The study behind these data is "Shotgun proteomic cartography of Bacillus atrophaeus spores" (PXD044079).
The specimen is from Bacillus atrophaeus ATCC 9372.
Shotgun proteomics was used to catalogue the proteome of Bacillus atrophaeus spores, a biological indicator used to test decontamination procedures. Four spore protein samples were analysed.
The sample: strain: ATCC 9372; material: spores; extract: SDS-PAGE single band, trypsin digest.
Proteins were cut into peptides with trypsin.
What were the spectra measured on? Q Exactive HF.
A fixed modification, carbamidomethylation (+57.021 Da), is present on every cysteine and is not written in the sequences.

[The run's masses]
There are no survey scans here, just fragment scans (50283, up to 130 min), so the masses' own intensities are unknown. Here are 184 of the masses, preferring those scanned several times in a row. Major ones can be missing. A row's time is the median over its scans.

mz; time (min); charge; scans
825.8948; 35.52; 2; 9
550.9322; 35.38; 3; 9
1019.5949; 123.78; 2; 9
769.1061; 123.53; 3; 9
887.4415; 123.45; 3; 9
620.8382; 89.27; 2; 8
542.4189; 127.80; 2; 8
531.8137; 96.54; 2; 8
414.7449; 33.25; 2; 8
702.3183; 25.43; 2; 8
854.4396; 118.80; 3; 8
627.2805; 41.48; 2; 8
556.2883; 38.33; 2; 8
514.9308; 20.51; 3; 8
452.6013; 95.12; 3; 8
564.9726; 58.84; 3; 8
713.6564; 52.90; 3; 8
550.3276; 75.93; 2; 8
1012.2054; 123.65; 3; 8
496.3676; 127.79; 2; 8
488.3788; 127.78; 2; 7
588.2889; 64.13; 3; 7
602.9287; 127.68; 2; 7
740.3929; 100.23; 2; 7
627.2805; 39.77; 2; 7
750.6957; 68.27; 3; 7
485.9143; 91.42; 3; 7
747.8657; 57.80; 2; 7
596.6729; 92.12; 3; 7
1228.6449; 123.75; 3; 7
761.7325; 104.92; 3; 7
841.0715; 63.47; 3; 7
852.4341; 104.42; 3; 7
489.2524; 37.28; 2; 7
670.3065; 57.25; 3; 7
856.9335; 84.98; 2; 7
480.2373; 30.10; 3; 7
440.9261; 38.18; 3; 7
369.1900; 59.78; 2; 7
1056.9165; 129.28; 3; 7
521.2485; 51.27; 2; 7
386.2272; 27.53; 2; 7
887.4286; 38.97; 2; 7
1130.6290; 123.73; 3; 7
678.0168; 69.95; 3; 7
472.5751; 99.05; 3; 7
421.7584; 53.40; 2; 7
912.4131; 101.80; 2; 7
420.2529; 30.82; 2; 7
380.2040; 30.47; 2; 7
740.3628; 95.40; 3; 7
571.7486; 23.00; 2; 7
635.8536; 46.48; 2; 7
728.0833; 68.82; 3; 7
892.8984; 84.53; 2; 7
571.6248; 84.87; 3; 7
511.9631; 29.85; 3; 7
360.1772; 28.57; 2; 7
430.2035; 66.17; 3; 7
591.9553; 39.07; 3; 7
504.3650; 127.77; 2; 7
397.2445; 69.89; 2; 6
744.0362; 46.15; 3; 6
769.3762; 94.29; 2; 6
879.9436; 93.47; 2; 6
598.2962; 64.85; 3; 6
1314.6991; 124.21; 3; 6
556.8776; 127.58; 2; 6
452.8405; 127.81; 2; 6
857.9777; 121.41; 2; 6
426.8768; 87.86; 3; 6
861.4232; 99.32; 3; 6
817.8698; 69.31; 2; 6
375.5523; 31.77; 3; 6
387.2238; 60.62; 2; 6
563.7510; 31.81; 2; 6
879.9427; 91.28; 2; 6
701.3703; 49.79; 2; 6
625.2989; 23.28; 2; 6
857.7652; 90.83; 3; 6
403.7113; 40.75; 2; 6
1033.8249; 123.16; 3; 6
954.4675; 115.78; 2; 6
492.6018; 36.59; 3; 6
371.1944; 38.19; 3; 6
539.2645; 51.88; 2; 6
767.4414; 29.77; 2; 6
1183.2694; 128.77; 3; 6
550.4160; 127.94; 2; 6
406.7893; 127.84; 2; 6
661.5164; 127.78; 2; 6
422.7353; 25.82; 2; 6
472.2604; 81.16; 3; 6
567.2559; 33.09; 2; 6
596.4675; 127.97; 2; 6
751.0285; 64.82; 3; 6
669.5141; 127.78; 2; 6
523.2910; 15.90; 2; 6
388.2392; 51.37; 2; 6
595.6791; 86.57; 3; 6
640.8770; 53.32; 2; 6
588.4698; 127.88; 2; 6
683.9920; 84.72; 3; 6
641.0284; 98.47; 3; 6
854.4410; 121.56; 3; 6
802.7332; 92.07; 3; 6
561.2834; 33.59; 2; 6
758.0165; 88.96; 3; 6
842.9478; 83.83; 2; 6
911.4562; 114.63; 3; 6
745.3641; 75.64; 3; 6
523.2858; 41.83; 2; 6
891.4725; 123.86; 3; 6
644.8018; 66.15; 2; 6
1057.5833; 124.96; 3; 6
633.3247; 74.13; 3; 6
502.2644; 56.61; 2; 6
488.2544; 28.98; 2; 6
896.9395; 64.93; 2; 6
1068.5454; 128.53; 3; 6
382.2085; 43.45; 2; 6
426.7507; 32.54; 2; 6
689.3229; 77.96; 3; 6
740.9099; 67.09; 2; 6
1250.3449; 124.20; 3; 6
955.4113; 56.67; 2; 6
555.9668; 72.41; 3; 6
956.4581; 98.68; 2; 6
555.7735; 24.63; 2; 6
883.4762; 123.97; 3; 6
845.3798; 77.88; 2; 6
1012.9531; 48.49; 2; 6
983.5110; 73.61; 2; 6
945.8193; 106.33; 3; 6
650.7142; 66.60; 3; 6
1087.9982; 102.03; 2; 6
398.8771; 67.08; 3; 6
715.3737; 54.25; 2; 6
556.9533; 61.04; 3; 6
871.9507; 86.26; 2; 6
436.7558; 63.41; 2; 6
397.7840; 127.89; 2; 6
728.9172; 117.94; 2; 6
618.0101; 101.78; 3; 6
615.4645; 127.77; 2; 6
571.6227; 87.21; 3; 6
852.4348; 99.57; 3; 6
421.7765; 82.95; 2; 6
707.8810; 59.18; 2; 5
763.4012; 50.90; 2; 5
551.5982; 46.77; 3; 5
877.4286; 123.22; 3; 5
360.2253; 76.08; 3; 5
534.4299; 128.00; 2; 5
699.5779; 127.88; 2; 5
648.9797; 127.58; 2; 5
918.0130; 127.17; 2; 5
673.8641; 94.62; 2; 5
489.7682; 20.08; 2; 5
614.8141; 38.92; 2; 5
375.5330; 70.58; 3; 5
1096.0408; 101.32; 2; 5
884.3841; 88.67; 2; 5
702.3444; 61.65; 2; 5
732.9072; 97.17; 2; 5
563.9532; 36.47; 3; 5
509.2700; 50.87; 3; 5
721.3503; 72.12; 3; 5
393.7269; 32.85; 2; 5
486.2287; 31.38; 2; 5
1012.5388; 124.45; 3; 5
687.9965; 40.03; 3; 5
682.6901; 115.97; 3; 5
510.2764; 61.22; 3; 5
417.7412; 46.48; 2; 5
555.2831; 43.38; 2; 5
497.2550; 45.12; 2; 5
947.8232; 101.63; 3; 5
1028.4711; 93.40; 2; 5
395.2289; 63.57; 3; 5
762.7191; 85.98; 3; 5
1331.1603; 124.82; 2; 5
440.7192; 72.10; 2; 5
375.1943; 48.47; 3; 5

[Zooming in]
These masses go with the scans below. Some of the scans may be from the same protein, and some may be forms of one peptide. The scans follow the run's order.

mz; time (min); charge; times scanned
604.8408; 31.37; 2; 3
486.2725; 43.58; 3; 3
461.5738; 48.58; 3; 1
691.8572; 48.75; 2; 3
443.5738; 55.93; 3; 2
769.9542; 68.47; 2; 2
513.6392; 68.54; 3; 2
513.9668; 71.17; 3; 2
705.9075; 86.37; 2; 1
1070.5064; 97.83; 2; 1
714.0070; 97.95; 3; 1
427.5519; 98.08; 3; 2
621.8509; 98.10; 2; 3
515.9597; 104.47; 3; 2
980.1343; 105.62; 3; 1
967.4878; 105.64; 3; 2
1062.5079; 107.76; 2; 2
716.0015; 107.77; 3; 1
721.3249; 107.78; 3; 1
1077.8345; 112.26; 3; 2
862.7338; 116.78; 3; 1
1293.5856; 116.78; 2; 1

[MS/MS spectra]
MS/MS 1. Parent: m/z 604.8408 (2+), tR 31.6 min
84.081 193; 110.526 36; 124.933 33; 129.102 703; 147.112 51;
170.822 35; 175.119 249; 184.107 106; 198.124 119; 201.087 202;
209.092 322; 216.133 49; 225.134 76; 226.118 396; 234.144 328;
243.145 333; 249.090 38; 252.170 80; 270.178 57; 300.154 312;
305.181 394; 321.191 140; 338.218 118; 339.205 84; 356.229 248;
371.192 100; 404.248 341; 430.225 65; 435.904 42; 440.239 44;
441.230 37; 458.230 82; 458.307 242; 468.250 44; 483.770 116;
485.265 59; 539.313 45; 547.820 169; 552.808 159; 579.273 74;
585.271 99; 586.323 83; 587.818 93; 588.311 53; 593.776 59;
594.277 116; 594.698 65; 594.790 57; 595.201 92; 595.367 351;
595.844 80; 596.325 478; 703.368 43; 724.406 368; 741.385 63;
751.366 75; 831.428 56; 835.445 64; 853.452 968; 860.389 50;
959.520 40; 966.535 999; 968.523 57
Assigned peaks:
m/z 175.12: y1 +R
m/z 458.31: y4 +GLL
m/z 595.37: y5 +H
m/z 724.41: y6 +E
m/z 853.45: y7 +E
m/z 966.54: y8 +L
m/z 483.77: y8 2+
m/z 547.82: y9 2+ +K
m/z 243.15: b2 +NK
m/z 356.23: b3 +L
m/z 751.37: b6 +EEH
m/z 835.45: y7-H2O
m/z 225.13: b2-H2O
m/z 226.12: b2-NH3
m/z 338.22: b3-H2O
m/z 339.21: b3-NH3
m/z 596.33: precursor-NH3 2+
m/z 84.08: Imm-K-NH3
Peptide call: NKLEEHGLLR
Match confidence: 0.99
Alternatives: nothing close
From: Ribonuclease J (rnj, A0ABM5LVU7)

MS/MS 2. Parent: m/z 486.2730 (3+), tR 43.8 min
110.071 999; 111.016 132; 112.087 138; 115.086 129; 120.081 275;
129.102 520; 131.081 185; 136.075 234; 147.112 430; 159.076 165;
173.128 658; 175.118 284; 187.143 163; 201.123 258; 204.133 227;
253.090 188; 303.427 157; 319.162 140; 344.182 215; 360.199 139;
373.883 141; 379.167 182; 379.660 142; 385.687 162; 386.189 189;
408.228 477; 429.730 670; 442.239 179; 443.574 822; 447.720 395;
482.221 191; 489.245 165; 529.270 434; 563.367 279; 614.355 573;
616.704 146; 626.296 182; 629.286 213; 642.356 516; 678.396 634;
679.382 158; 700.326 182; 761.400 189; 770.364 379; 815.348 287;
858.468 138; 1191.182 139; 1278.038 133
Assigned peaks:
m/z 147.11: y1 +K
m/z 563.37: y4 +IFR
m/z 678.40: y5 +D
m/z 408.23: y6 2+ +H
m/z 442.24: b4
m/z 529.27: b5 +S
m/z 642.36: b6 +I
m/z 447.72: b8 2+ +HD
m/z 129.10: y1-H2O
m/z 120.08: b2-NH3 2+
m/z 761.40: b7-H2O
m/z 110.07: Imm-H
m/z 112.09: Imm-R-NH3
Peptide call: RVGESIHDIFRK
Match confidence: 0.99
Alternatives: nothing close
From: Ribonuclease J (rnj, A0ABM5LVU7)

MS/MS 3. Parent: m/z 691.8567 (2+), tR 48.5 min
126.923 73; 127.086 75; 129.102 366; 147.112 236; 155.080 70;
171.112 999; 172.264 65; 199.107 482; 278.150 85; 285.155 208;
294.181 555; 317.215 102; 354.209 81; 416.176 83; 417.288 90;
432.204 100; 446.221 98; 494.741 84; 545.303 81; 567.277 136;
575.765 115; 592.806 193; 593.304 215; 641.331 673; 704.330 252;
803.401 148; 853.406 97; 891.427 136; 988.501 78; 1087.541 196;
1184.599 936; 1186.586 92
Assigned peaks:
m/z 147.11: y1 +K
m/z 294.18: y2 +F
m/z 567.28: y5 +TGD
m/z 704.33: y6 +H
m/z 803.40: y7 +V
m/z 1087.54: y10 +GNI
m/z 1184.60: y11 +P
m/z 592.81: y11 2+
m/z 641.33: y12 2+ +P
m/z 199.11: b2 +TP
m/z 129.10: y1-H2O
m/z 278.15: b3-H2O
m/z 171.11: a2
m/z 127.09: int. PG-CO
m/z 155.08: int. PG
m/z 285.16: int. GNI
m/z 593.30: y11 2+ M+1
Peptide call: TPPGNIVHTGDFK
Match confidence: 0.99
Alternatives: nothing close
From: Ribonuclease J (rnj, A0ABM5LVU7)

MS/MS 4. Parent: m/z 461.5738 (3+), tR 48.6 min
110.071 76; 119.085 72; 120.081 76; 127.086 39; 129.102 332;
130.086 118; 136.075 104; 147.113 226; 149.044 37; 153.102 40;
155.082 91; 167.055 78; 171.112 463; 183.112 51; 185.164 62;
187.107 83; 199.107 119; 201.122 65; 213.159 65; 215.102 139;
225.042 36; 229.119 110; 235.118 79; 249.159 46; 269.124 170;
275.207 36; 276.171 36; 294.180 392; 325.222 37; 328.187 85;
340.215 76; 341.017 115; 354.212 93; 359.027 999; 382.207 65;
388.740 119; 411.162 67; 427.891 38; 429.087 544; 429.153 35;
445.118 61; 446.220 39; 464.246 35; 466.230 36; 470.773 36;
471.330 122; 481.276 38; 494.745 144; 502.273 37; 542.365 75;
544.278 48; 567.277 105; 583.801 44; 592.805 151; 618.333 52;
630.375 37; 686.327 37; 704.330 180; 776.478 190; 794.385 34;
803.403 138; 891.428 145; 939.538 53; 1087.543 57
The same neutral mass as scan 3, at another charge and at about the same time. Shared peaks include that scan's b2, y1, y2, y5, y6, y7, y10 and y11 2+.
Assigned peaks:
m/z 147.11: y1 +K
m/z 294.18: y2 +F
m/z 466.23: y4 +GD
m/z 567.28: y5 +T
m/z 704.33: y6 +H
m/z 803.40: y7 +V
m/z 1087.54: y10 +GNI
m/z 544.28: y10 2+
m/z 592.81: y11 2+ +P
m/z 427.89: y12 3+ +P
m/z 199.11: b2 +TP
m/z 129.10: y1-H2O
m/z 130.09: y1-NH3
m/z 276.17: y2-H2O
m/z 686.33: y6-H2O
m/z 583.80: y11-H2O 2+
m/z 171.11: a2
m/z 269.12: int. PGN
m/z 382.21: int. PGNI
m/z 411.16: int. HTGD
m/z 481.28: int. PGNIV
m/z 618.33: int. PGNIVH
m/z 110.07: Imm-H
m/z 120.08: Imm-F
Peptide call: TPPGNIVHTGDFK
Match confidence: 0.99
Alternatives: nothing close
From: Ribonuclease J (rnj, A0ABM5LVU7)

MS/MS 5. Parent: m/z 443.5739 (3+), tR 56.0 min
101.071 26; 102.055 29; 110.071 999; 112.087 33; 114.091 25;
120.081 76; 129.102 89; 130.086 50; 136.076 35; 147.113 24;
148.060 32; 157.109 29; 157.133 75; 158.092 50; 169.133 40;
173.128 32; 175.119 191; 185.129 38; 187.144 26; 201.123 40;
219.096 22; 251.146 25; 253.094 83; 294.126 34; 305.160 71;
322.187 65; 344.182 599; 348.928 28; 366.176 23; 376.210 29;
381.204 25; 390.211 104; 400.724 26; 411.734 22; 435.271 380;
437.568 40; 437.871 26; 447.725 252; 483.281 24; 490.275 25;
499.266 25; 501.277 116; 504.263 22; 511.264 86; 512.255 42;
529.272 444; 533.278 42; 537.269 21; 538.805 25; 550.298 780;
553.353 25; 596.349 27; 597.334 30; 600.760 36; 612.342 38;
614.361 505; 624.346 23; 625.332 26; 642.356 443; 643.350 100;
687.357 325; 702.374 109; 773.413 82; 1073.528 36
Against scan 2, this peptide measures about 128.10 Da lighter. Recurring here: that scan's b5, b6 and b8 2+. Moved by the same mass, divided by the ion's charge: scan 2's y4 to 435.27 (y3 here), y5 to 550.30 (y4 here), y6 2+ to 344.18 (y5 2+ here).
Assigned peaks:
m/z 175.12: y1 +R
m/z 322.19: y2 +F
m/z 435.27: y3 +I
m/z 550.30: y4 +D
m/z 687.36: y5 +H
m/z 344.18: y5 2+
m/z 400.72: y6 2+ +I
m/z 1073.53: y9 +GES
m/z 537.27: y9 2+
m/z 529.27: b5
m/z 642.36: b6 +I
m/z 390.21: b7 2+ +H
m/z 447.73: b8 2+ +D
m/z 504.26: b9 2+ +I
m/z 157.11: y1-H2O
m/z 158.09: y1-NH3
m/z 305.16: y2-NH3
m/z 120.08: b2-NH3 2+
m/z 511.26: b5-H2O
m/z 624.35: b6-H2O
m/z 625.33: b6-NH3
m/z 381.20: b7-H2O 2+
m/z 501.28: a5
m/z 614.36: a6
m/z 437.57: precursor-H2O 3+
m/z 173.13: int. SI-CO
m/z 201.12: int. SI
m/z 253.09: int. HD
m/z 366.18: int. IHD
m/z 102.06: Imm-E
m/z 110.07: Imm-H
m/z 112.09: Imm-R-NH3
Peptide call: RVGESIHDIFR
Match confidence: 0.99
Alternatives: nothing close
From: Ribonuclease J (rnj, A0ABM5LVU7)

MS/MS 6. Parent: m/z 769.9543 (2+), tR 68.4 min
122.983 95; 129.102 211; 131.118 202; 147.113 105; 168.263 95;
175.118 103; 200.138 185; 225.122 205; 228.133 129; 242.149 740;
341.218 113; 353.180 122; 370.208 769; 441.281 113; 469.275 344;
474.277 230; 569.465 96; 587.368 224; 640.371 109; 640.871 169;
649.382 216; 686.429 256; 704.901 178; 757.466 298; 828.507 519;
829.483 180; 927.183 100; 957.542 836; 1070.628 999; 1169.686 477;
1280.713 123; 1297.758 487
Assigned peaks:
m/z 147.11: y1 +K
m/z 474.28: y4 +NGR
m/z 686.43: y6 +VL
m/z 757.47: y7 +A
m/z 828.51: y8 +A
m/z 957.54: y9 +E
m/z 1070.63: y10 +I
m/z 1297.76: y12 +QV
m/z 649.38: y12 2+
m/z 242.15: b2 +LQ
m/z 370.21: b3 +Q
m/z 469.28: b4 +V
m/z 129.10: y1-H2O
m/z 640.37: y12-H2O 2+
m/z 640.87: y12-NH3 2+
m/z 704.90: y13-NH3 2+
m/z 225.12: b2-NH3
m/z 353.18: b3-NH3
m/z 441.28: a4
m/z 200.14: int. QV-CO
m/z 228.13: int. QV
m/z 341.22: int. QVI
Peptide call: LQQVIEAAVLNGRK
Match confidence: 0.99
Alternatives: nothing close
From: Ribonuclease J (rnj, A0ABM5LVU7)

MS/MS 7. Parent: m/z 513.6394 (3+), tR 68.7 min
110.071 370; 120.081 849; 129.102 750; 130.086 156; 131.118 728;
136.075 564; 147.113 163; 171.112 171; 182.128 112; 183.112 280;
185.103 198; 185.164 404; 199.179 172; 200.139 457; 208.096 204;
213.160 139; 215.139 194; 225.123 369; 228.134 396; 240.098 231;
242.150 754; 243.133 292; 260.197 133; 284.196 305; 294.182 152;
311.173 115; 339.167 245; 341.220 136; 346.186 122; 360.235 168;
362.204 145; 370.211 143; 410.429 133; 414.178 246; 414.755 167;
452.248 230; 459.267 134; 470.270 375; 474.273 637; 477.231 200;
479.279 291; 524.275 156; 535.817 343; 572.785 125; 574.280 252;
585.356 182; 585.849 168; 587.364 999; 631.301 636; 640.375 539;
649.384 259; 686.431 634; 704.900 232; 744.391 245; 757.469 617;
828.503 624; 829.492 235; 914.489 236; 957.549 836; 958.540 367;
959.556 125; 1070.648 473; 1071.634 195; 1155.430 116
Same neutral mass as scan 6, in a different charge state and at about the same time. The peaks in common include that scan's y1, y4, y6, y7, y8, y9, y10 and y12 2+.
Assigned peaks:
m/z 147.11: y1 +K
m/z 360.24: y3 +GR
m/z 474.27: y4 +N
m/z 587.36: y5 +L
m/z 294.18: y5 2+
m/z 686.43: y6 +V
m/z 757.47: y7 +A
m/z 828.50: y8 +A
m/z 414.76: y8 2+
m/z 957.55: y9 +E
m/z 479.28: y9 2+
m/z 1070.65: y10 +I
m/z 535.82: y10 2+
m/z 585.36: y11 2+ +V
m/z 649.38: y12 2+ +Q
m/z 242.15: b2 +LQ
m/z 370.21: b3 +Q
m/z 129.10: y1-H2O
m/z 130.09: y1-NH3
m/z 470.27: y9-H2O 2+
m/z 640.38: y12-H2O 2+
m/z 704.90: y13-NH3 2+
m/z 225.12: b2-NH3
m/z 452.25: b4-NH3
m/z 171.11: int. AV
m/z 185.16: int. VI-CO
m/z 200.14: int. QV-CO
m/z 213.16: int. VI
m/z 215.14: int. IE-CO
m/z 228.13: int. QV
m/z 243.13: int. IE
m/z 284.20: int. AVL
m/z 341.22: int. QVI
Peptide call: LQQVIEAAVLNGRK
Match confidence: 0.99
Alternatives: nothing close
From: Ribonuclease J (rnj, A0ABM5LVU7)

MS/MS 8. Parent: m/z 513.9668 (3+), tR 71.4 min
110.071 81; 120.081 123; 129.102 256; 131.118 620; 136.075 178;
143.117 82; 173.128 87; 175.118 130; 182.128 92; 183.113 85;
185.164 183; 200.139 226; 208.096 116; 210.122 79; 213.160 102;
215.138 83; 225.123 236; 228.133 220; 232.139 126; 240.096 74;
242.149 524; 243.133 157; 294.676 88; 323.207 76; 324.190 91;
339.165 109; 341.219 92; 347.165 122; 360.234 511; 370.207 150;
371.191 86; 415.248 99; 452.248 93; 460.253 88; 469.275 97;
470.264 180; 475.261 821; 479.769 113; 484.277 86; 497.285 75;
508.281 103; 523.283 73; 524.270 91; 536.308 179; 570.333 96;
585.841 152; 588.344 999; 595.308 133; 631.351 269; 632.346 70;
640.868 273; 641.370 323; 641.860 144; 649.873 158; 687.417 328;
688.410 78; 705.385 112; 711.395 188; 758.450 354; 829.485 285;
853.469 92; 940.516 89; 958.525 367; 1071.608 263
Compared with scan 7, the neutral mass is about 0.98 Da heavier. Shared peaks include scan 7's b2, b3 and y3. Shifted by that mass, divided by the ion's charge: scan 7's y4 to 475.26, y5 to 588.34, y5 2+ to 294.68, y6 to 687.42, y7 to 758.45.
Assigned peaks:
m/z 360.23: y3 +GRK
m/z 475.26: y4 +N(deam)
m/z 588.34: y5 +L
m/z 294.68: y5 2+
m/z 687.42: y6 +V
m/z 758.45: y7 +A
m/z 829.49: y8 +A
m/z 415.25: y8 2+
m/z 958.53: y9 +E
m/z 479.77: y9 2+
m/z 1071.61: y10 +I
m/z 536.31: y10 2+
m/z 585.84: y11 2+ +V
m/z 649.87: y12 2+ +Q
m/z 242.15: b2 +LQ
m/z 370.21: b3 +Q
m/z 469.28: b4 +V
m/z 711.40: b6 +IE
m/z 853.47: b8 +AA
m/z 129.10: y1-H2O
m/z 940.52: y9-H2O
m/z 640.87: y12-H2O 2+
m/z 705.39: y13-NH3 2+
m/z 225.12: b2-NH3
m/z 452.25: b4-NH3
m/z 508.28: precursor-NH3 3+
m/z 185.16: int. VI-CO
m/z 200.14: int. QV-CO
m/z 213.16: int. VI
m/z 215.14: int. IE-CO
m/z 228.13: int. QV
m/z 243.13: int. IE
m/z 341.22: int. QVI
m/z 371.19: int. EAAV
m/z 641.37: y12-H2O 2+ M+1
Peptide call: LQQVIEAAVLN(deam)GRK
Match confidence: 0.99
Alternatives: nothing close
From: Ribonuclease J (rnj, A0ABM5LVU7)

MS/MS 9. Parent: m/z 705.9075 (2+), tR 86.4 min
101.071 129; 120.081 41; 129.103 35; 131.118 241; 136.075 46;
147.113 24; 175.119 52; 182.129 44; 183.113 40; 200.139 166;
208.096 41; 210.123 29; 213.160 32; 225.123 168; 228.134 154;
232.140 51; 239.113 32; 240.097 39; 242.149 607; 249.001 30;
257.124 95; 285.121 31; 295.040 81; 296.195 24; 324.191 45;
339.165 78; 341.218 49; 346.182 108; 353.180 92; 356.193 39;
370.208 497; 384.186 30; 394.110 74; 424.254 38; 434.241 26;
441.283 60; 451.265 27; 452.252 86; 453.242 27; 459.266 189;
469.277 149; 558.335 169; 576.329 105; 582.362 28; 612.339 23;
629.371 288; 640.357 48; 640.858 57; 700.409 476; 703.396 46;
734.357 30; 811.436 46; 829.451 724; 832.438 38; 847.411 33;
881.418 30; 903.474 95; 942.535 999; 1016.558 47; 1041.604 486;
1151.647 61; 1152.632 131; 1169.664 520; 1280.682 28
Relative to scan 6, this peptide measures about 128.09 Da lighter. Recurring here: that scan's b2, b3 and b4. Moved by the same mass: that scan's y4 to 346.18 (y3 here), y6 to 558.34 (y5 here), y7 to 629.37 (y6 here), y8 to 700.41 (y7 here), y9 to 829.45 (y8 here).
Assigned peaks:
m/z 175.12: y1 +R
m/z 232.14: y2 +G
m/z 346.18: y3 +N
m/z 459.27: y4 +L
m/z 558.34: y5 +V
m/z 629.37: y6 +A
m/z 700.41: y7 +A
m/z 829.45: y8 +E
m/z 942.54: y9 +I
m/z 1041.60: y10 +V
m/z 1169.66: y11 +Q
m/z 242.15: b2 +LQ
m/z 370.21: b3 +Q
m/z 469.28: b4 +V
m/z 582.36: b5 +I
m/z 612.34: y6-NH3
m/z 811.44: y8-H2O
m/z 1151.65: y11-H2O
m/z 1152.63: y11-NH3
m/z 576.33: y11-H2O 2+
m/z 1280.68: y12-NH3
m/z 640.36: y12-H2O 2+
m/z 225.12: b2-NH3
m/z 353.18: b3-NH3
m/z 451.27: b4-H2O
m/z 452.25: b4-NH3
m/z 441.28: a4
m/z 200.14: int. QV-CO
m/z 213.16: int. VI
m/z 228.13: int. QV
m/z 257.12: int. QQ
m/z 341.22: int. QVI
m/z 356.19: int. QQV
m/z 101.07: Imm-Q
m/z 640.86: y12-H2O 2+ M+1
Peptide call: LQQVIEAAVLNGR
Match confidence: 0.99
Alternatives: nothing close
From: Ribonuclease J (rnj, A0ABM5LVU7)

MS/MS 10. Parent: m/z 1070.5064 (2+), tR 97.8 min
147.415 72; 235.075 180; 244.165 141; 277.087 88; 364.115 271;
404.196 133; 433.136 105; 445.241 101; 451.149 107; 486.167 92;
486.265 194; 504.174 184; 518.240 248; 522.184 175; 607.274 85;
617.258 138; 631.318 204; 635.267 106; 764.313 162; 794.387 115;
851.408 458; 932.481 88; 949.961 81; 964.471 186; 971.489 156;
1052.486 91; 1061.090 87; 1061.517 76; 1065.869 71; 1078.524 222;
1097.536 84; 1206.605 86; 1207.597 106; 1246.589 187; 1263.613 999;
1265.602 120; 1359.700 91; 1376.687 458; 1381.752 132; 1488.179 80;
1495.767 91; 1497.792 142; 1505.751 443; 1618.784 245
Assigned peaks:
m/z 244.17: y2 +PK
m/z 404.20: y3 +C
m/z 518.24: y4 +N
m/z 631.32: y5 +I
m/z 794.39: y6 +Y
m/z 851.41: y7 +G
m/z 1078.52: y9 +NL
m/z 1206.61: y10 +Q
m/z 1263.61: y11 +G
m/z 1376.69: y12 +I
m/z 1505.75: y13 +E
m/z 235.08: b2 +SM(ox)
m/z 364.12: b3 +E
m/z 451.15: b4 +S
m/z 522.18: b5 +A
m/z 635.27: b6 +I
m/z 764.31: b7 +E
m/z 1246.59: y11-NH3
m/z 433.14: b4-H2O
m/z 504.17: b5-H2O
m/z 617.26: b6-H2O
m/z 607.27: a6
m/z 1061.52: precursor-H2O 2+
m/z 277.09: int. M(ox)E
Peptide call: SM(ox)ESAIEIGQNLGYINCPK
Match confidence: 0.99
Alternatives: nothing close
From: Ribonuclease J (rnj, A0ABM5LVU7)

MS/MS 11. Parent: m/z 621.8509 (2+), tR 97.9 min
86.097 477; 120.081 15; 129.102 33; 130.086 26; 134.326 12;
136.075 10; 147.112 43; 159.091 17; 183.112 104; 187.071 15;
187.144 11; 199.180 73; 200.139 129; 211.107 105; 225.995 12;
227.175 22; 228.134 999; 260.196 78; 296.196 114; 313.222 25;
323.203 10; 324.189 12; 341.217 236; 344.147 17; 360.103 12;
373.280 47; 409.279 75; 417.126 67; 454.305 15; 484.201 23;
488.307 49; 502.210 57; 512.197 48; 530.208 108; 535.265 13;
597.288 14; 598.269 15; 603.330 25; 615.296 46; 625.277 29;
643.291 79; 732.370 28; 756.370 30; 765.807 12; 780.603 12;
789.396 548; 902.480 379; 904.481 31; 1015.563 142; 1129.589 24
Assigned peaks:
m/z 147.11: y1 +K
m/z 260.20: y2 +I
m/z 373.28: y3 +I
m/z 488.31: y4 +D
m/z 603.33: y5 +D
m/z 732.37: y6 +E
m/z 789.40: y7 +G
m/z 902.48: y8 +I
m/z 1015.56: y9 +I
m/z 228.13: b2 +LN
m/z 341.22: b3 +I
m/z 454.31: b4 +I
m/z 129.10: y1-H2O
m/z 130.09: y1-NH3
m/z 211.11: b2-NH3
m/z 323.20: b3-H2O
m/z 324.19: b3-NH3
m/z 200.14: a2
m/z 313.22: a3
m/z 187.07: int. GE
m/z 199.18: int. II-CO
m/z 227.18: int. II
m/z 360.10: int. EDD
m/z 417.13: int. GEDD
m/z 86.10: Imm-L/I
Peptide call: LNIIGEDDIIK
Match confidence: 0.99
Alternatives: nothing close
From: Ribonuclease J (rnj, A0ABM5LVU7)

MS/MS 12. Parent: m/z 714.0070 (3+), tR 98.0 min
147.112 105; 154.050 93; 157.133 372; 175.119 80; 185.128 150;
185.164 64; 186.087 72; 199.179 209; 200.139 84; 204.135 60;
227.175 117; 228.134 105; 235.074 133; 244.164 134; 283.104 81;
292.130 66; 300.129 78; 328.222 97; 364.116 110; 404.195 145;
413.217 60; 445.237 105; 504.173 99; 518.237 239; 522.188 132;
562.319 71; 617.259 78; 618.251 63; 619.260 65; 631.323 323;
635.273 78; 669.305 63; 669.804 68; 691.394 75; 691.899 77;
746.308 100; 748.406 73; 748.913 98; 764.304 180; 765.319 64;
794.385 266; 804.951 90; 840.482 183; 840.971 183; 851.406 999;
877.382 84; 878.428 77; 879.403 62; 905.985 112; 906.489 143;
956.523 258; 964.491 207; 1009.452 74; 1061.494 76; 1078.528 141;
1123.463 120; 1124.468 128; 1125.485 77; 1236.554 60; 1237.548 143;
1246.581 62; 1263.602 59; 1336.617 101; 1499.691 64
Same neutral mass as scan 10, in a different charge state and at about the same time. The peaks in common include that scan's y2, y3, y4, y5, y6, y7, y9 and y11.
Assigned peaks:
m/z 147.11: y1 +K
m/z 244.16: y2 +P
m/z 404.20: y3 +C
m/z 518.24: y4 +N
m/z 631.32: y5 +I
m/z 794.39: y6 +Y
m/z 851.41: y7 +G
m/z 964.49: y8 +L
m/z 1078.53: y9 +N
m/z 1263.60: y11 +GQ
m/z 235.07: b2 +SM(ox)
m/z 364.12: b3 +E
m/z 522.19: b5 +SA
m/z 635.27: b6 +I
m/z 764.30: b7 +E
m/z 1246.58: y11-NH3
m/z 504.17: b5-H2O
m/z 617.26: b6-H2O
m/z 746.31: b7-H2O
m/z 157.13: int. AI-CO
m/z 185.13: int. AI
m/z 186.09: int. GQ
m/z 200.14: int. NL-CO
m/z 228.13: int. NL
m/z 300.13: int. GQN
Peptide call: SM(ox)ESAIEIGQNLGYINCPK
Match confidence: 0.99
Alternatives: nothing close
From: Ribonuclease J (rnj, A0ABM5LVU7)

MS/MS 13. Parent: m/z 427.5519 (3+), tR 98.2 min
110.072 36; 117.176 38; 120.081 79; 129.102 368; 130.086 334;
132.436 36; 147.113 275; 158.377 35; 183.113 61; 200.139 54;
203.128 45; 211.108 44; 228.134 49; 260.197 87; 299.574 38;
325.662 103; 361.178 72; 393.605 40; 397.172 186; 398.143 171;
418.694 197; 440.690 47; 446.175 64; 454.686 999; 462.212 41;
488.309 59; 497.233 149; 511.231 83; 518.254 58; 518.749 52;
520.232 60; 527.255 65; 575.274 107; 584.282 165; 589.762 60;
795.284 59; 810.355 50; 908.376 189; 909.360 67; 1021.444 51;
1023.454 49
Compared with scan 11, this peptide measures about 37.95 Da heavier. The peaks in common include that scan's b2, y1, y2 and y4.
Assigned peaks:
m/z 147.11: y1 +K
m/z 260.20: y2 +I
m/z 488.31: y4 +DI
m/z 527.26: y9 2+
m/z 584.28: y10 2+ +N
m/z 228.13: b2 +LN
m/z 908.38: b8
m/z 1021.44: b9 +I
m/z 129.10: y1-H2O
m/z 130.09: y1-NH3
m/z 462.21: y8-NH3 2+
m/z 518.25: y9-H2O 2+
m/z 518.75: y9-NH3 2+
m/z 575.27: y10-H2O 2+
m/z 211.11: b2-NH3
m/z 200.14: a2
Peptide call: LNIIGEDDIIK with a calcium ion in place of two protons (+37.947 Da); the site is not settled
Match confidence: 0.90
Alternatives: nothing close
From: Ribonuclease J (rnj, A0ABM5LVU7)

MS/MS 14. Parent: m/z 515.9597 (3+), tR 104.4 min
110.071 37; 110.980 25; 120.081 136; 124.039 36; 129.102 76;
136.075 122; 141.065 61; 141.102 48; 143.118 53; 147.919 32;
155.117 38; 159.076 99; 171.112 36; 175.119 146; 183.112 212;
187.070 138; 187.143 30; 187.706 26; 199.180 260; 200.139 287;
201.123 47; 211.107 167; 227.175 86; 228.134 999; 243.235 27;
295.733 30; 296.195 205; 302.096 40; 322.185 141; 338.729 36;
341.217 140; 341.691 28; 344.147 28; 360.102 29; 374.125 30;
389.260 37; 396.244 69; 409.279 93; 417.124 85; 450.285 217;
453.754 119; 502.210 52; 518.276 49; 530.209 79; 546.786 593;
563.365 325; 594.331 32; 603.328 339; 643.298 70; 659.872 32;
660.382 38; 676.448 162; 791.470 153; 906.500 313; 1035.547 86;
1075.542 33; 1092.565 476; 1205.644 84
Against scan 11, the neutral mass is about 303.17 Da heavier. Shared peaks include scan 11's b2 and b3. Shifted by that mass: that scan's y1 to 450.29 (y3 here), y2 to 563.37 (y4 here), y3 to 676.45 (y5 here), y4 to 791.47 (y6 here), y5 to 906.50 (y7 here).
Assigned peaks:
m/z 175.12: y1 +R
m/z 322.19: y2 +F
m/z 450.29: y3 +K
m/z 563.37: y4 +I
m/z 676.45: y5 +I
m/z 338.73: y5 2+
m/z 791.47: y6 +D
m/z 396.24: y6 2+
m/z 906.50: y7 +D
m/z 453.75: y7 2+
m/z 1035.55: y8 +E
m/z 518.28: y8 2+
m/z 1092.57: y9 +G
m/z 546.79: y9 2+
m/z 1205.64: y10 +I
m/z 603.33: y10 2+
m/z 659.87: y11 2+ +I
m/z 228.13: b2 +LN
m/z 341.22: b3 +I
m/z 1075.54: y9-NH3
m/z 211.11: b2-NH3
m/z 200.14: a2
m/z 143.12: int. IG-CO
m/z 159.08: int. GE-CO
m/z 171.11: int. IG
m/z 187.07: int. GE
m/z 199.18: int. II-CO
m/z 227.18: int. II
m/z 302.10: int. GED
m/z 344.15: int. DDI
m/z 360.10: int. EDD
m/z 417.12: int. GEDD
m/z 120.08: Imm-F
Peptide call: LNIIGEDDIIKFR
Match confidence: 0.99
Alternatives: nothing close
From: Ribonuclease J (rnj, A0ABM5LVU7)

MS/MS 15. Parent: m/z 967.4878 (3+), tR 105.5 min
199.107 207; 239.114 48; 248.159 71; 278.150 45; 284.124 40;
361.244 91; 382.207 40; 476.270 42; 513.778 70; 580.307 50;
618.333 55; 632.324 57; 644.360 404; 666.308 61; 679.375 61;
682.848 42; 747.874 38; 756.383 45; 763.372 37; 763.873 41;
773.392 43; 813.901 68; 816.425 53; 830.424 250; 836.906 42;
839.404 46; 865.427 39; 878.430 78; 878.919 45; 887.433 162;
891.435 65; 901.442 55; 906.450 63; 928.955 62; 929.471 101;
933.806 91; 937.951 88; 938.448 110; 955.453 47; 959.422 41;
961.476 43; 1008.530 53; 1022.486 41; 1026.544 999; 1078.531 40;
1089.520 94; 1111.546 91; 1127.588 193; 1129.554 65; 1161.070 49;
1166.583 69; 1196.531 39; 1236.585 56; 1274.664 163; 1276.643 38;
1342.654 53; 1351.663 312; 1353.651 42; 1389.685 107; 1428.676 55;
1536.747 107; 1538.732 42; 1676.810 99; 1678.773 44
Against scan 4, the neutral mass is about 1517.74 Da heavier. Shared peaks include scan 4's b2. Moved by the same mass, divided by the ion's charge: scan 4's y11 2+ to 1351.66 (y25 2+ here), y12 3+ to 933.81 (y26 3+ here).
Assigned peaks:
m/z 248.16: y2 +TK
m/z 361.24: y3 +L
m/z 476.27: y4 +D
m/z 644.36: y6 +PA
m/z 773.39: y7 +E
m/z 830.42: y8 +G
m/z 1026.54: y10 +PV
m/z 513.78: y10 2+
m/z 1127.59: y11 +T
m/z 1274.66: y12 +F
m/z 1389.69: y13 +D
m/z 1536.75: y14 +F
m/z 906.45: y16 2+ +FK
m/z 1111.55: y20 2+
m/z 1161.07: y21 2+ +V
m/z 1351.66: y25 2+
m/z 933.81: y26 3+ +P
m/z 199.11: b2 +TP
m/z 580.31: b6
m/z 679.38: b7 +V
m/z 816.43: b8 +H
m/z 1089.52: b11 +TGD
m/z 1236.59: b12 +F
m/z 682.85: b13 2+ +K
m/z 756.38: b14 2+ +F
m/z 813.90: b15 2+ +D
m/z 887.43: b16 2+ +F
m/z 937.95: b17 2+ +T
m/z 1008.53: y10-H2O
m/z 955.45: y17-NH3 2+
m/z 1342.65: y25-H2O 2+
m/z 278.15: b3-H2O
m/z 747.87: b14-NH3 2+
m/z 878.43: b16-H2O 2+
m/z 878.92: b16-NH3 2+
m/z 928.96: b17-H2O 2+
m/z 961.48: precursor-H2O 3+
m/z 239.11: int. HT
m/z 284.12: int. GEP
m/z 382.21: int. PGNI
m/z 618.33: int. PGNIVH
m/z 938.45: b17 2+ M+1
Peptide call: TPPGNIVHTGDFKFDFTPVGEPADLTK
Match confidence: 0.99
Alternatives: nothing close
From: Ribonuclease J (rnj, A0ABM5LVU7)

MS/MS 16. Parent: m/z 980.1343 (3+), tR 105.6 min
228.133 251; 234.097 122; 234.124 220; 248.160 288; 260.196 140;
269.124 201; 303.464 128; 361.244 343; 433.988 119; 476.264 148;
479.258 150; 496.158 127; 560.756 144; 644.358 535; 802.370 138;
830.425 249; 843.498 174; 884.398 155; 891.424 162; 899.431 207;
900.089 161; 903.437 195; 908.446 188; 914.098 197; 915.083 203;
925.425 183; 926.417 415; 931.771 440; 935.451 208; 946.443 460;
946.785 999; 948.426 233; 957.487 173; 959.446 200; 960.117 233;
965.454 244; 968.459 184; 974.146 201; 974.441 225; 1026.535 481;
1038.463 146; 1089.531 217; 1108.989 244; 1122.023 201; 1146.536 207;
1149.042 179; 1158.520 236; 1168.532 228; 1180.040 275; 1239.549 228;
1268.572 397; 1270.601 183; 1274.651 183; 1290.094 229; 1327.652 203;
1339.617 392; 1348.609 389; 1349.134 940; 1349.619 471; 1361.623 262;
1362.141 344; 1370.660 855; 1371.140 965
Assigned peaks:
m/z 248.16: y2 +TK
m/z 361.24: y3 +L
m/z 476.26: y4 +D
m/z 644.36: y6 +PA
m/z 830.43: y8 +GE
m/z 1026.54: y10 +PV
m/z 1274.65: y12 +FT
m/z 925.43: y16 2+
m/z 1180.04: y21 2+
m/z 1370.66: y25 2+
m/z 914.10: y25 3+
m/z 946.44: y26 3+ +P
m/z 1089.53: b11
m/z 974.44: y17-NH3 2+
m/z 1122.02: y20-NH3 2+
m/z 1361.62: y25-H2O 2+
m/z 1362.14: y25-NH3 2+
m/z 957.49: b10-NH3
m/z 948.43: b17-NH3 2+
m/z 974.15: precursor-H2O 3+
m/z 269.12: int. PGN
m/z 479.26: int. PPGNI
m/z 946.79: y26 3+ M+1
Peptide call: TPPGNIVHTGDFKFDFTPVGEPADLTK with a calcium ion in place of two protons (+37.947 Da) (unlocalised)
Match confidence: 0.40
Alternatives: nothing close
From: Ribonuclease J (rnj, A0ABM5LVU7), if the peptide is right

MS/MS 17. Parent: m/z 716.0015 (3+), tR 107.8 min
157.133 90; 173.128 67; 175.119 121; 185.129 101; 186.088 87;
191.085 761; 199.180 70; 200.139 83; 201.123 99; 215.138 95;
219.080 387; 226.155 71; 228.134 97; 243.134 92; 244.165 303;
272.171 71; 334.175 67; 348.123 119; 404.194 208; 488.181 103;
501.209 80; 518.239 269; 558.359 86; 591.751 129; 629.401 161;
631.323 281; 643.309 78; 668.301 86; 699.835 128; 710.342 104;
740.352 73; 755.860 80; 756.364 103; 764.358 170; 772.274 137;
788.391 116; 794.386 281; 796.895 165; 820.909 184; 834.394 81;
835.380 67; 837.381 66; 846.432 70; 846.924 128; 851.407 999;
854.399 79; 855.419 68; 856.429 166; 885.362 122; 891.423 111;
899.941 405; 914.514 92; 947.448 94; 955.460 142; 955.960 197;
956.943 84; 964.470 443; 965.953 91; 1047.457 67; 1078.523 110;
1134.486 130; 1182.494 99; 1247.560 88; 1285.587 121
Assigned peaks: nothing assigned
Peptide call: no reliable match

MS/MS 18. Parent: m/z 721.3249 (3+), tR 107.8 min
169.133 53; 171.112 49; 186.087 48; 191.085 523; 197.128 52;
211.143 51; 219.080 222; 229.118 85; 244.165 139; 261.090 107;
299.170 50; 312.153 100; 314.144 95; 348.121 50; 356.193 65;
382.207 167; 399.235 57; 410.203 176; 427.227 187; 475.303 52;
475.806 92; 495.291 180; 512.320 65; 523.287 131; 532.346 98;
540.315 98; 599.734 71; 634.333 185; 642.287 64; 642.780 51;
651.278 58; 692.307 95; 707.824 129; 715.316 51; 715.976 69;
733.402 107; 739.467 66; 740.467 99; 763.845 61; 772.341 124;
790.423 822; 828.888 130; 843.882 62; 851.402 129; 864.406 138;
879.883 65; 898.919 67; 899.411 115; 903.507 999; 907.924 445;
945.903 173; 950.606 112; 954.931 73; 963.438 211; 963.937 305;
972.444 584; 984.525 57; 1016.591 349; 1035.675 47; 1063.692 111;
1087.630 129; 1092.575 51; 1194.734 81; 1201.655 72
Assigned peaks: nothing assigned
Peptide call: unidentified

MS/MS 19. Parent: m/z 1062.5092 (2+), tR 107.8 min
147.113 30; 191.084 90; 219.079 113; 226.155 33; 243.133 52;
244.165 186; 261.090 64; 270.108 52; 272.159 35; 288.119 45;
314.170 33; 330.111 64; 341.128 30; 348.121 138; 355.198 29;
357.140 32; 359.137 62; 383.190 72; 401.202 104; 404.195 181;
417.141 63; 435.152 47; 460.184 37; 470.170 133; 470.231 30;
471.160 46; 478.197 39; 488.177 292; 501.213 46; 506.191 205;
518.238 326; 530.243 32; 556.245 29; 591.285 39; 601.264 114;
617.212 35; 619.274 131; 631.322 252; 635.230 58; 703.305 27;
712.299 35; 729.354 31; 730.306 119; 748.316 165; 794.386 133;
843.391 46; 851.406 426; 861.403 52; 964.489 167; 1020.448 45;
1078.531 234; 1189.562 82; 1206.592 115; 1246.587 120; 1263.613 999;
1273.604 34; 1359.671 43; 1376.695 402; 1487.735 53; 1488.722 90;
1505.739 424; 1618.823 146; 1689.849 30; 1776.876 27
Relative to scan 10, the neutral mass is about 15.99 Da lighter. The peaks in common include that scan's y5, y6, y7, y9, y10, y11, y12 and y13. Moved by the same mass: that scan's b2 to 219.08, b3 to 348.12, b4 to 435.15, b5 to 506.19, b6 to 619.27.
Assigned peaks:
m/z 147.11: y1 +K
m/z 244.17: y2 +P
m/z 404.20: y3 +C
m/z 518.24: y4 +N
m/z 631.32: y5 +I
m/z 794.39: y6 +Y
m/z 851.41: y7 +G
m/z 964.49: y8 +L
m/z 1078.53: y9 +N
m/z 1206.59: y10 +Q
m/z 1263.61: y11 +G
m/z 1376.70: y12 +I
m/z 1505.74: y13 +E
m/z 1618.82: y14 +I
m/z 1689.85: y15 +A
m/z 1776.88: y16 +S
m/z 219.08: b2 +SM
m/z 348.12: b3 +E
m/z 435.15: b4 +S
m/z 506.19: b5 +A
m/z 619.27: b6 +I
m/z 748.32: b7 +E
m/z 861.40: b8 +I
m/z 1273.60: b12
m/z 226.16: y2-H2O
m/z 501.21: y4-NH3
m/z 1189.56: y10-NH3
m/z 1246.59: y11-NH3
m/z 1359.67: y12-NH3
m/z 1487.74: y13-H2O
m/z 1488.72: y13-NH3
m/z 330.11: b3-H2O
m/z 417.14: b4-H2O
m/z 488.18: b5-H2O
m/z 601.26: b6-H2O
m/z 730.31: b7-H2O
m/z 843.39: b8-H2O
m/z 191.08: a2
m/z 478.20: a5
m/z 243.13: int. IE
m/z 261.09: int. ME
m/z 270.11: int. ESA-H2O
m/z 272.16: int. SAI
m/z 288.12: int. ESA
m/z 314.17: int. AIE
m/z 401.20: int. ESAI
Peptide call: SMESAIEIGQNLGYINCPK
Match confidence: 0.99
Alternatives: nothing close
From: Ribonuclease J (rnj, A0ABM5LVU7)

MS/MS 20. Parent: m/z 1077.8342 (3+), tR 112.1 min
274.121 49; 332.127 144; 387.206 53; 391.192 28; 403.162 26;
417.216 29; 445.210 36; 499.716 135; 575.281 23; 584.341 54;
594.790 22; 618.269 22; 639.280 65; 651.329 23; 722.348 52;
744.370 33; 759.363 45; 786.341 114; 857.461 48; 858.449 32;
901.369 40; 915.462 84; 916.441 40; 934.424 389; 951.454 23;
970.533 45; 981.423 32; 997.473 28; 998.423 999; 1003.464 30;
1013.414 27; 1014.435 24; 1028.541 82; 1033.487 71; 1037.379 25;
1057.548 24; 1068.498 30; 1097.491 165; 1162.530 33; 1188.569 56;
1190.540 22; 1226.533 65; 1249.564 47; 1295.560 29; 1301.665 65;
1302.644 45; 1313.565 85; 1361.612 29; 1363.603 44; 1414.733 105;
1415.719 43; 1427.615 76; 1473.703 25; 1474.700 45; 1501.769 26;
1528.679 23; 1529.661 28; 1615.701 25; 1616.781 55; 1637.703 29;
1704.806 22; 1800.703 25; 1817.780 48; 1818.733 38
Assigned peaks:
m/z 391.19: y3 +SER
m/z 639.28: y5 +TM(ox)
m/z 786.34: y6 +F
m/z 901.37: y7 +D
m/z 998.42: y8 +P
m/z 499.72: y8 2+
m/z 1097.49: y9 +V
m/z 1226.53: y10 +E
m/z 1313.57: y11 +S
m/z 1427.62: y12 +N
m/z 1528.68: y13 +T
m/z 1615.70: y14 +S
m/z 1817.78: y16 +SD
m/z 332.13: b3 +MAE
m/z 445.21: b4 +I
m/z 759.36: b7 +GKE
m/z 915.46: b9 +GV
m/z 1028.54: b10 +L
m/z 1188.57: b11 +C
m/z 594.79: b11 2+
m/z 1301.67: b12 +L
m/z 651.33: b12 2+
m/z 1414.73: b13 +L
m/z 1501.77: b14 +S
m/z 1616.78: b15 +D
m/z 1003.46: b19 2+
m/z 575.28: y5-CH4SO
m/z 722.35: y6-CH4SO
m/z 934.42: y8-CH4SO
m/z 1033.49: y9-CH4SO
m/z 1162.53: y10-CH4SO
m/z 1249.56: y11-CH4SO
m/z 1295.56: y11-H2O
m/z 1363.60: y12-CH4SO
m/z 1800.70: y16-NH3
m/z 951.45: b18-NH3 2+
m/z 417.22: a4
m/z 274.12: int. LC
m/z 387.21: int. LCL
Peptide call: MAEIGKEGVLCLLSDSTNSEVPDFTM(ox)SER
Match confidence: 0.99
Alternatives: nothing close
From: Ribonuclease J (rnj, A0ABM5LVU7)

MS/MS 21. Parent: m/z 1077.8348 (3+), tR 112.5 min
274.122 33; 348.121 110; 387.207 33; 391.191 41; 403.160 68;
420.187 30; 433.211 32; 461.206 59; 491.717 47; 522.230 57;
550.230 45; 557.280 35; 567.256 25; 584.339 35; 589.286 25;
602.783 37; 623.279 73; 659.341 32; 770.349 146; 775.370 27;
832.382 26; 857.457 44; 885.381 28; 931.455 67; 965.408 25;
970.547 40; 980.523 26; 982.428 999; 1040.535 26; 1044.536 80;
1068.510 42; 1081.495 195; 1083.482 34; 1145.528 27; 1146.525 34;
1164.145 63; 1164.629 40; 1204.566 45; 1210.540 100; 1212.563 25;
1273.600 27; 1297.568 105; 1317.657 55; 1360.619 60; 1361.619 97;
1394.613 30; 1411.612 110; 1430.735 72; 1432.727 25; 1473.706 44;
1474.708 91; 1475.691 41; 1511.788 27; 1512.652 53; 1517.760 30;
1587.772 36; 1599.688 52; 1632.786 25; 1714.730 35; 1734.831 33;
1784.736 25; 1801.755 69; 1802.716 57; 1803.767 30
Assigned peaks:
m/z 391.19: y3 +SER
m/z 522.23: y4 +M
m/z 623.28: y5 +T
m/z 770.35: y6 +F
m/z 885.38: y7 +D
m/z 982.43: y8 +P
m/z 491.72: y8 2+
m/z 1081.50: y9 +V
m/z 1210.54: y10 +E
m/z 1297.57: y11 +S
m/z 1411.61: y12 +N
m/z 1512.65: y13 +T
m/z 1599.69: y14 +S
m/z 1714.73: y15 +D
m/z 1801.76: y16 +S
m/z 348.12: b3 +M(ox)AE
m/z 461.21: b4 +I
m/z 775.37: b7 +GKE
m/z 832.38: b8 +G
m/z 931.46: b9 +V
m/z 1044.54: b10 +L
m/z 1204.57: b11 +C
m/z 602.78: b11 2+
m/z 1317.66: b12 +L
m/z 1430.74: b13 +L
m/z 1517.76: b14 +S
m/z 1632.79: b15 +D
m/z 965.41: y8-NH3
m/z 1784.74: y16-NH3
m/z 433.21: a4
m/z 274.12: int. LC
m/z 387.21: int. LCL
Peptide call: M(ox)AEIGKEGVLCLLSDSTNSEVPDFTMSER
Match confidence: 0.99
Alternatives: nothing close
From: Ribonuclease J (rnj, A0ABM5LVU7)
Further peaks fit a co-eluting peptide: QYQFILSQYNLTAECFK, 2+, precursor 1077.02. Ions: b3 420.19, b4 567.26, y9 1145.53, y11 1360.62, y12 1473.71

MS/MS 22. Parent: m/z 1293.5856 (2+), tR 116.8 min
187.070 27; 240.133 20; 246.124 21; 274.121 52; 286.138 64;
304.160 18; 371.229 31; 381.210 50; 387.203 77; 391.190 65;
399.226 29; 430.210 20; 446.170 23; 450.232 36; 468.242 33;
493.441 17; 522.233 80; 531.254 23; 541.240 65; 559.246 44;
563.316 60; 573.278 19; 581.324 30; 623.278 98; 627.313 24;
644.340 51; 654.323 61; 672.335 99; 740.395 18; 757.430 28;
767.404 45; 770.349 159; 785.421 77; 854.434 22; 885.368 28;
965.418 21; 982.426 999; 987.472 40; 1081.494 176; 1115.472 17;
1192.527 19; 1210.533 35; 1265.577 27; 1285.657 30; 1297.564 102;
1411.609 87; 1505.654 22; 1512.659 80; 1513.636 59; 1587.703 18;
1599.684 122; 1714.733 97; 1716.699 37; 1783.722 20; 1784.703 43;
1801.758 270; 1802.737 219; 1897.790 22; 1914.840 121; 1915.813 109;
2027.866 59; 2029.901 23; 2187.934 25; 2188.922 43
Relative to scan 21, this peptide measures about 645.33 Da lighter. The peaks in common include scan 21's y9, y10, y11, y12, y13, y14, y15 and y16. Shifted by that mass: scan 21's b9 to 286.14 (b3 here), b11 to 559.25 (b5 here), b12 to 672.34 (b6 here), b13 to 785.42 (b7 here), b15 to 987.47 (b9 here).
Assigned peaks:
m/z 304.16: y2 +ER
m/z 391.19: y3 +S
m/z 522.23: y4 +M
m/z 623.28: y5 +T
m/z 770.35: y6 +F
m/z 885.37: y7 +D
m/z 982.43: y8 +P
m/z 1081.49: y9 +V
m/z 1210.53: y10 +E
m/z 1297.56: y11 +S
m/z 1411.61: y12 +N
m/z 1512.66: y13 +T
m/z 1599.68: y14 +S
m/z 1714.73: y15 +D
m/z 1801.76: y16 +S
m/z 1914.84: y17 +L
m/z 2187.93: y19 +CL
m/z 187.07: b2 +EG
m/z 286.14: b3 +V
m/z 399.23: b4 +L
m/z 559.25: b5 +C
m/z 672.34: b6 +L
m/z 785.42: b7 +L
m/z 987.47: b9 +SD
m/z 1505.65: b14
m/z 1192.53: y10-H2O
m/z 1783.72: y16-H2O
m/z 1784.70: y16-NH3
m/z 1897.79: y17-NH3
m/z 381.21: b4-H2O
m/z 541.24: b5-H2O
m/z 654.32: b6-H2O
m/z 767.40: b7-H2O
m/z 854.43: b8-H2O
m/z 1587.70: b15-NH3
m/z 371.23: a4
m/z 531.25: a5
m/z 644.34: a6
m/z 246.12: int. LC-CO
m/z 274.12: int. LC
m/z 387.20: int. LCL
m/z 430.21: int. GVLC
m/z 2188.92: y19 M+1
Peptide call: EGVLCLLSDSTNSEVPDFTMSER
Match confidence: 0.99
Alternatives: nothing close
From: Ribonuclease J (rnj, A0ABM5LVU7)

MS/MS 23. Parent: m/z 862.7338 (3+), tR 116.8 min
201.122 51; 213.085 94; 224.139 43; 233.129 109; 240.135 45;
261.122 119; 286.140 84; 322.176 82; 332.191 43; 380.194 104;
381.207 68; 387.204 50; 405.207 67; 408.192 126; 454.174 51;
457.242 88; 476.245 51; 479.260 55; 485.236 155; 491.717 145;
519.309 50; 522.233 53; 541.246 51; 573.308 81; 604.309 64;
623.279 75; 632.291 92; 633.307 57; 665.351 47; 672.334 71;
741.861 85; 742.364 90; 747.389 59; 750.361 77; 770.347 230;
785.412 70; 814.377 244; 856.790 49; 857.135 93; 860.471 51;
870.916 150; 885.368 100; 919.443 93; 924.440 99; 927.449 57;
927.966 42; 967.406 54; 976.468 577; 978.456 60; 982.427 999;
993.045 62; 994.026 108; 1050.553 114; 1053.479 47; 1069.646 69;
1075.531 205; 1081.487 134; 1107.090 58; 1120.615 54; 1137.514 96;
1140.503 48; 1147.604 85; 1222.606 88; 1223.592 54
Same neutral mass as scan 22, at another charge and at about the same time. Shared peaks include that scan's b6, b7, y4, y5, y6, y7, y8 and y9.
Assigned peaks:
m/z 522.23: y4
m/z 623.28: y5 +T
m/z 770.35: y6 +F
m/z 885.37: y7 +D
m/z 982.43: y8 +P
m/z 491.72: y8 2+
m/z 1081.49: y9 +V
m/z 541.25: y9 2+
m/z 286.14: b3 +EGV
m/z 672.33: b6 +LCL
m/z 785.41: b7 +L
m/z 381.21: b4-H2O
m/z 387.20: int. LCL
Peptide call: EGVLCLLSDSTNSEVPDFTMSER
Match confidence: 0.90
Alternatives: nothing close
From: Ribonuclease J (rnj, A0ABM5LVU7)

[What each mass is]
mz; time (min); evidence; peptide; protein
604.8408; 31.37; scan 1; NKLEEHGLLR; rnj
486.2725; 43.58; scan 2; RVGESIHDIFRK; rnj
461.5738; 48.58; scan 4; TPPGNIVHTGDFK; rnj
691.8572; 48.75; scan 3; TPPGNIVHTGDFK; rnj
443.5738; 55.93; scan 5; RVGESIHDIFR; rnj
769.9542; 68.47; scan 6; LQQVIEAAVLNGRK; rnj
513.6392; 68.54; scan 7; LQQVIEAAVLNGRK; rnj
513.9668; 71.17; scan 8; LQQVIEAAVLN(deam)GRK; rnj
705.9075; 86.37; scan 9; LQQVIEAAVLNGR; rnj
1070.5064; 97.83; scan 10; SM(ox)ESAIEIGQNLGYINCPK; rnj
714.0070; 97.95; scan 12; SM(ox)ESAIEIGQNLGYINCPK; rnj
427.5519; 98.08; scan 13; LNIIGEDDIIK with a calcium ion in place of two protons (+37.947 Da) (unlocalised); rnj
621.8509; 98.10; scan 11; LNIIGEDDIIK; rnj
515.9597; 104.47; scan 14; LNIIGEDDIIKFR; rnj
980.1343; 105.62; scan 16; TPPGNIVHTGDFKFDFTPVGEPADLTK, carrying a calcium ion in place of two protons (+37.947 Da) at an undetermined site (only a guess); rnj, if the peptide is right
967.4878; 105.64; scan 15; TPPGNIVHTGDFKFDFTPVGEPADLTK; rnj
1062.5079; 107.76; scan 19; SMESAIEIGQNLGYINCPK; rnj
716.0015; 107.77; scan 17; unknown; -
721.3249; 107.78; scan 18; unknown; -
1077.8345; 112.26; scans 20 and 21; M(ox)AEIGKEGVLCLLSDSTNSEVPDFTMSER; rnj
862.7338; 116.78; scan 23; EGVLCLLSDSTNSEVPDFTMSER; rnj
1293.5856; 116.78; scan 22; EGVLCLLSDSTNSEVPDFTMSER; rnj

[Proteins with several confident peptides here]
- Scans 1, 2, 3, 4, 5, 6, 7, 8, 9, 10, 11, 12, 13, 14, 15, 19, 20, 21, 22 and 23: 12 peptides of Ribonuclease J (rnj, A0ABM5LVU7). These scans cover residues 106-115, 119-131, 154-221, 238-251 and 258-276 of its 555 residues. Scan 16 may belong here too.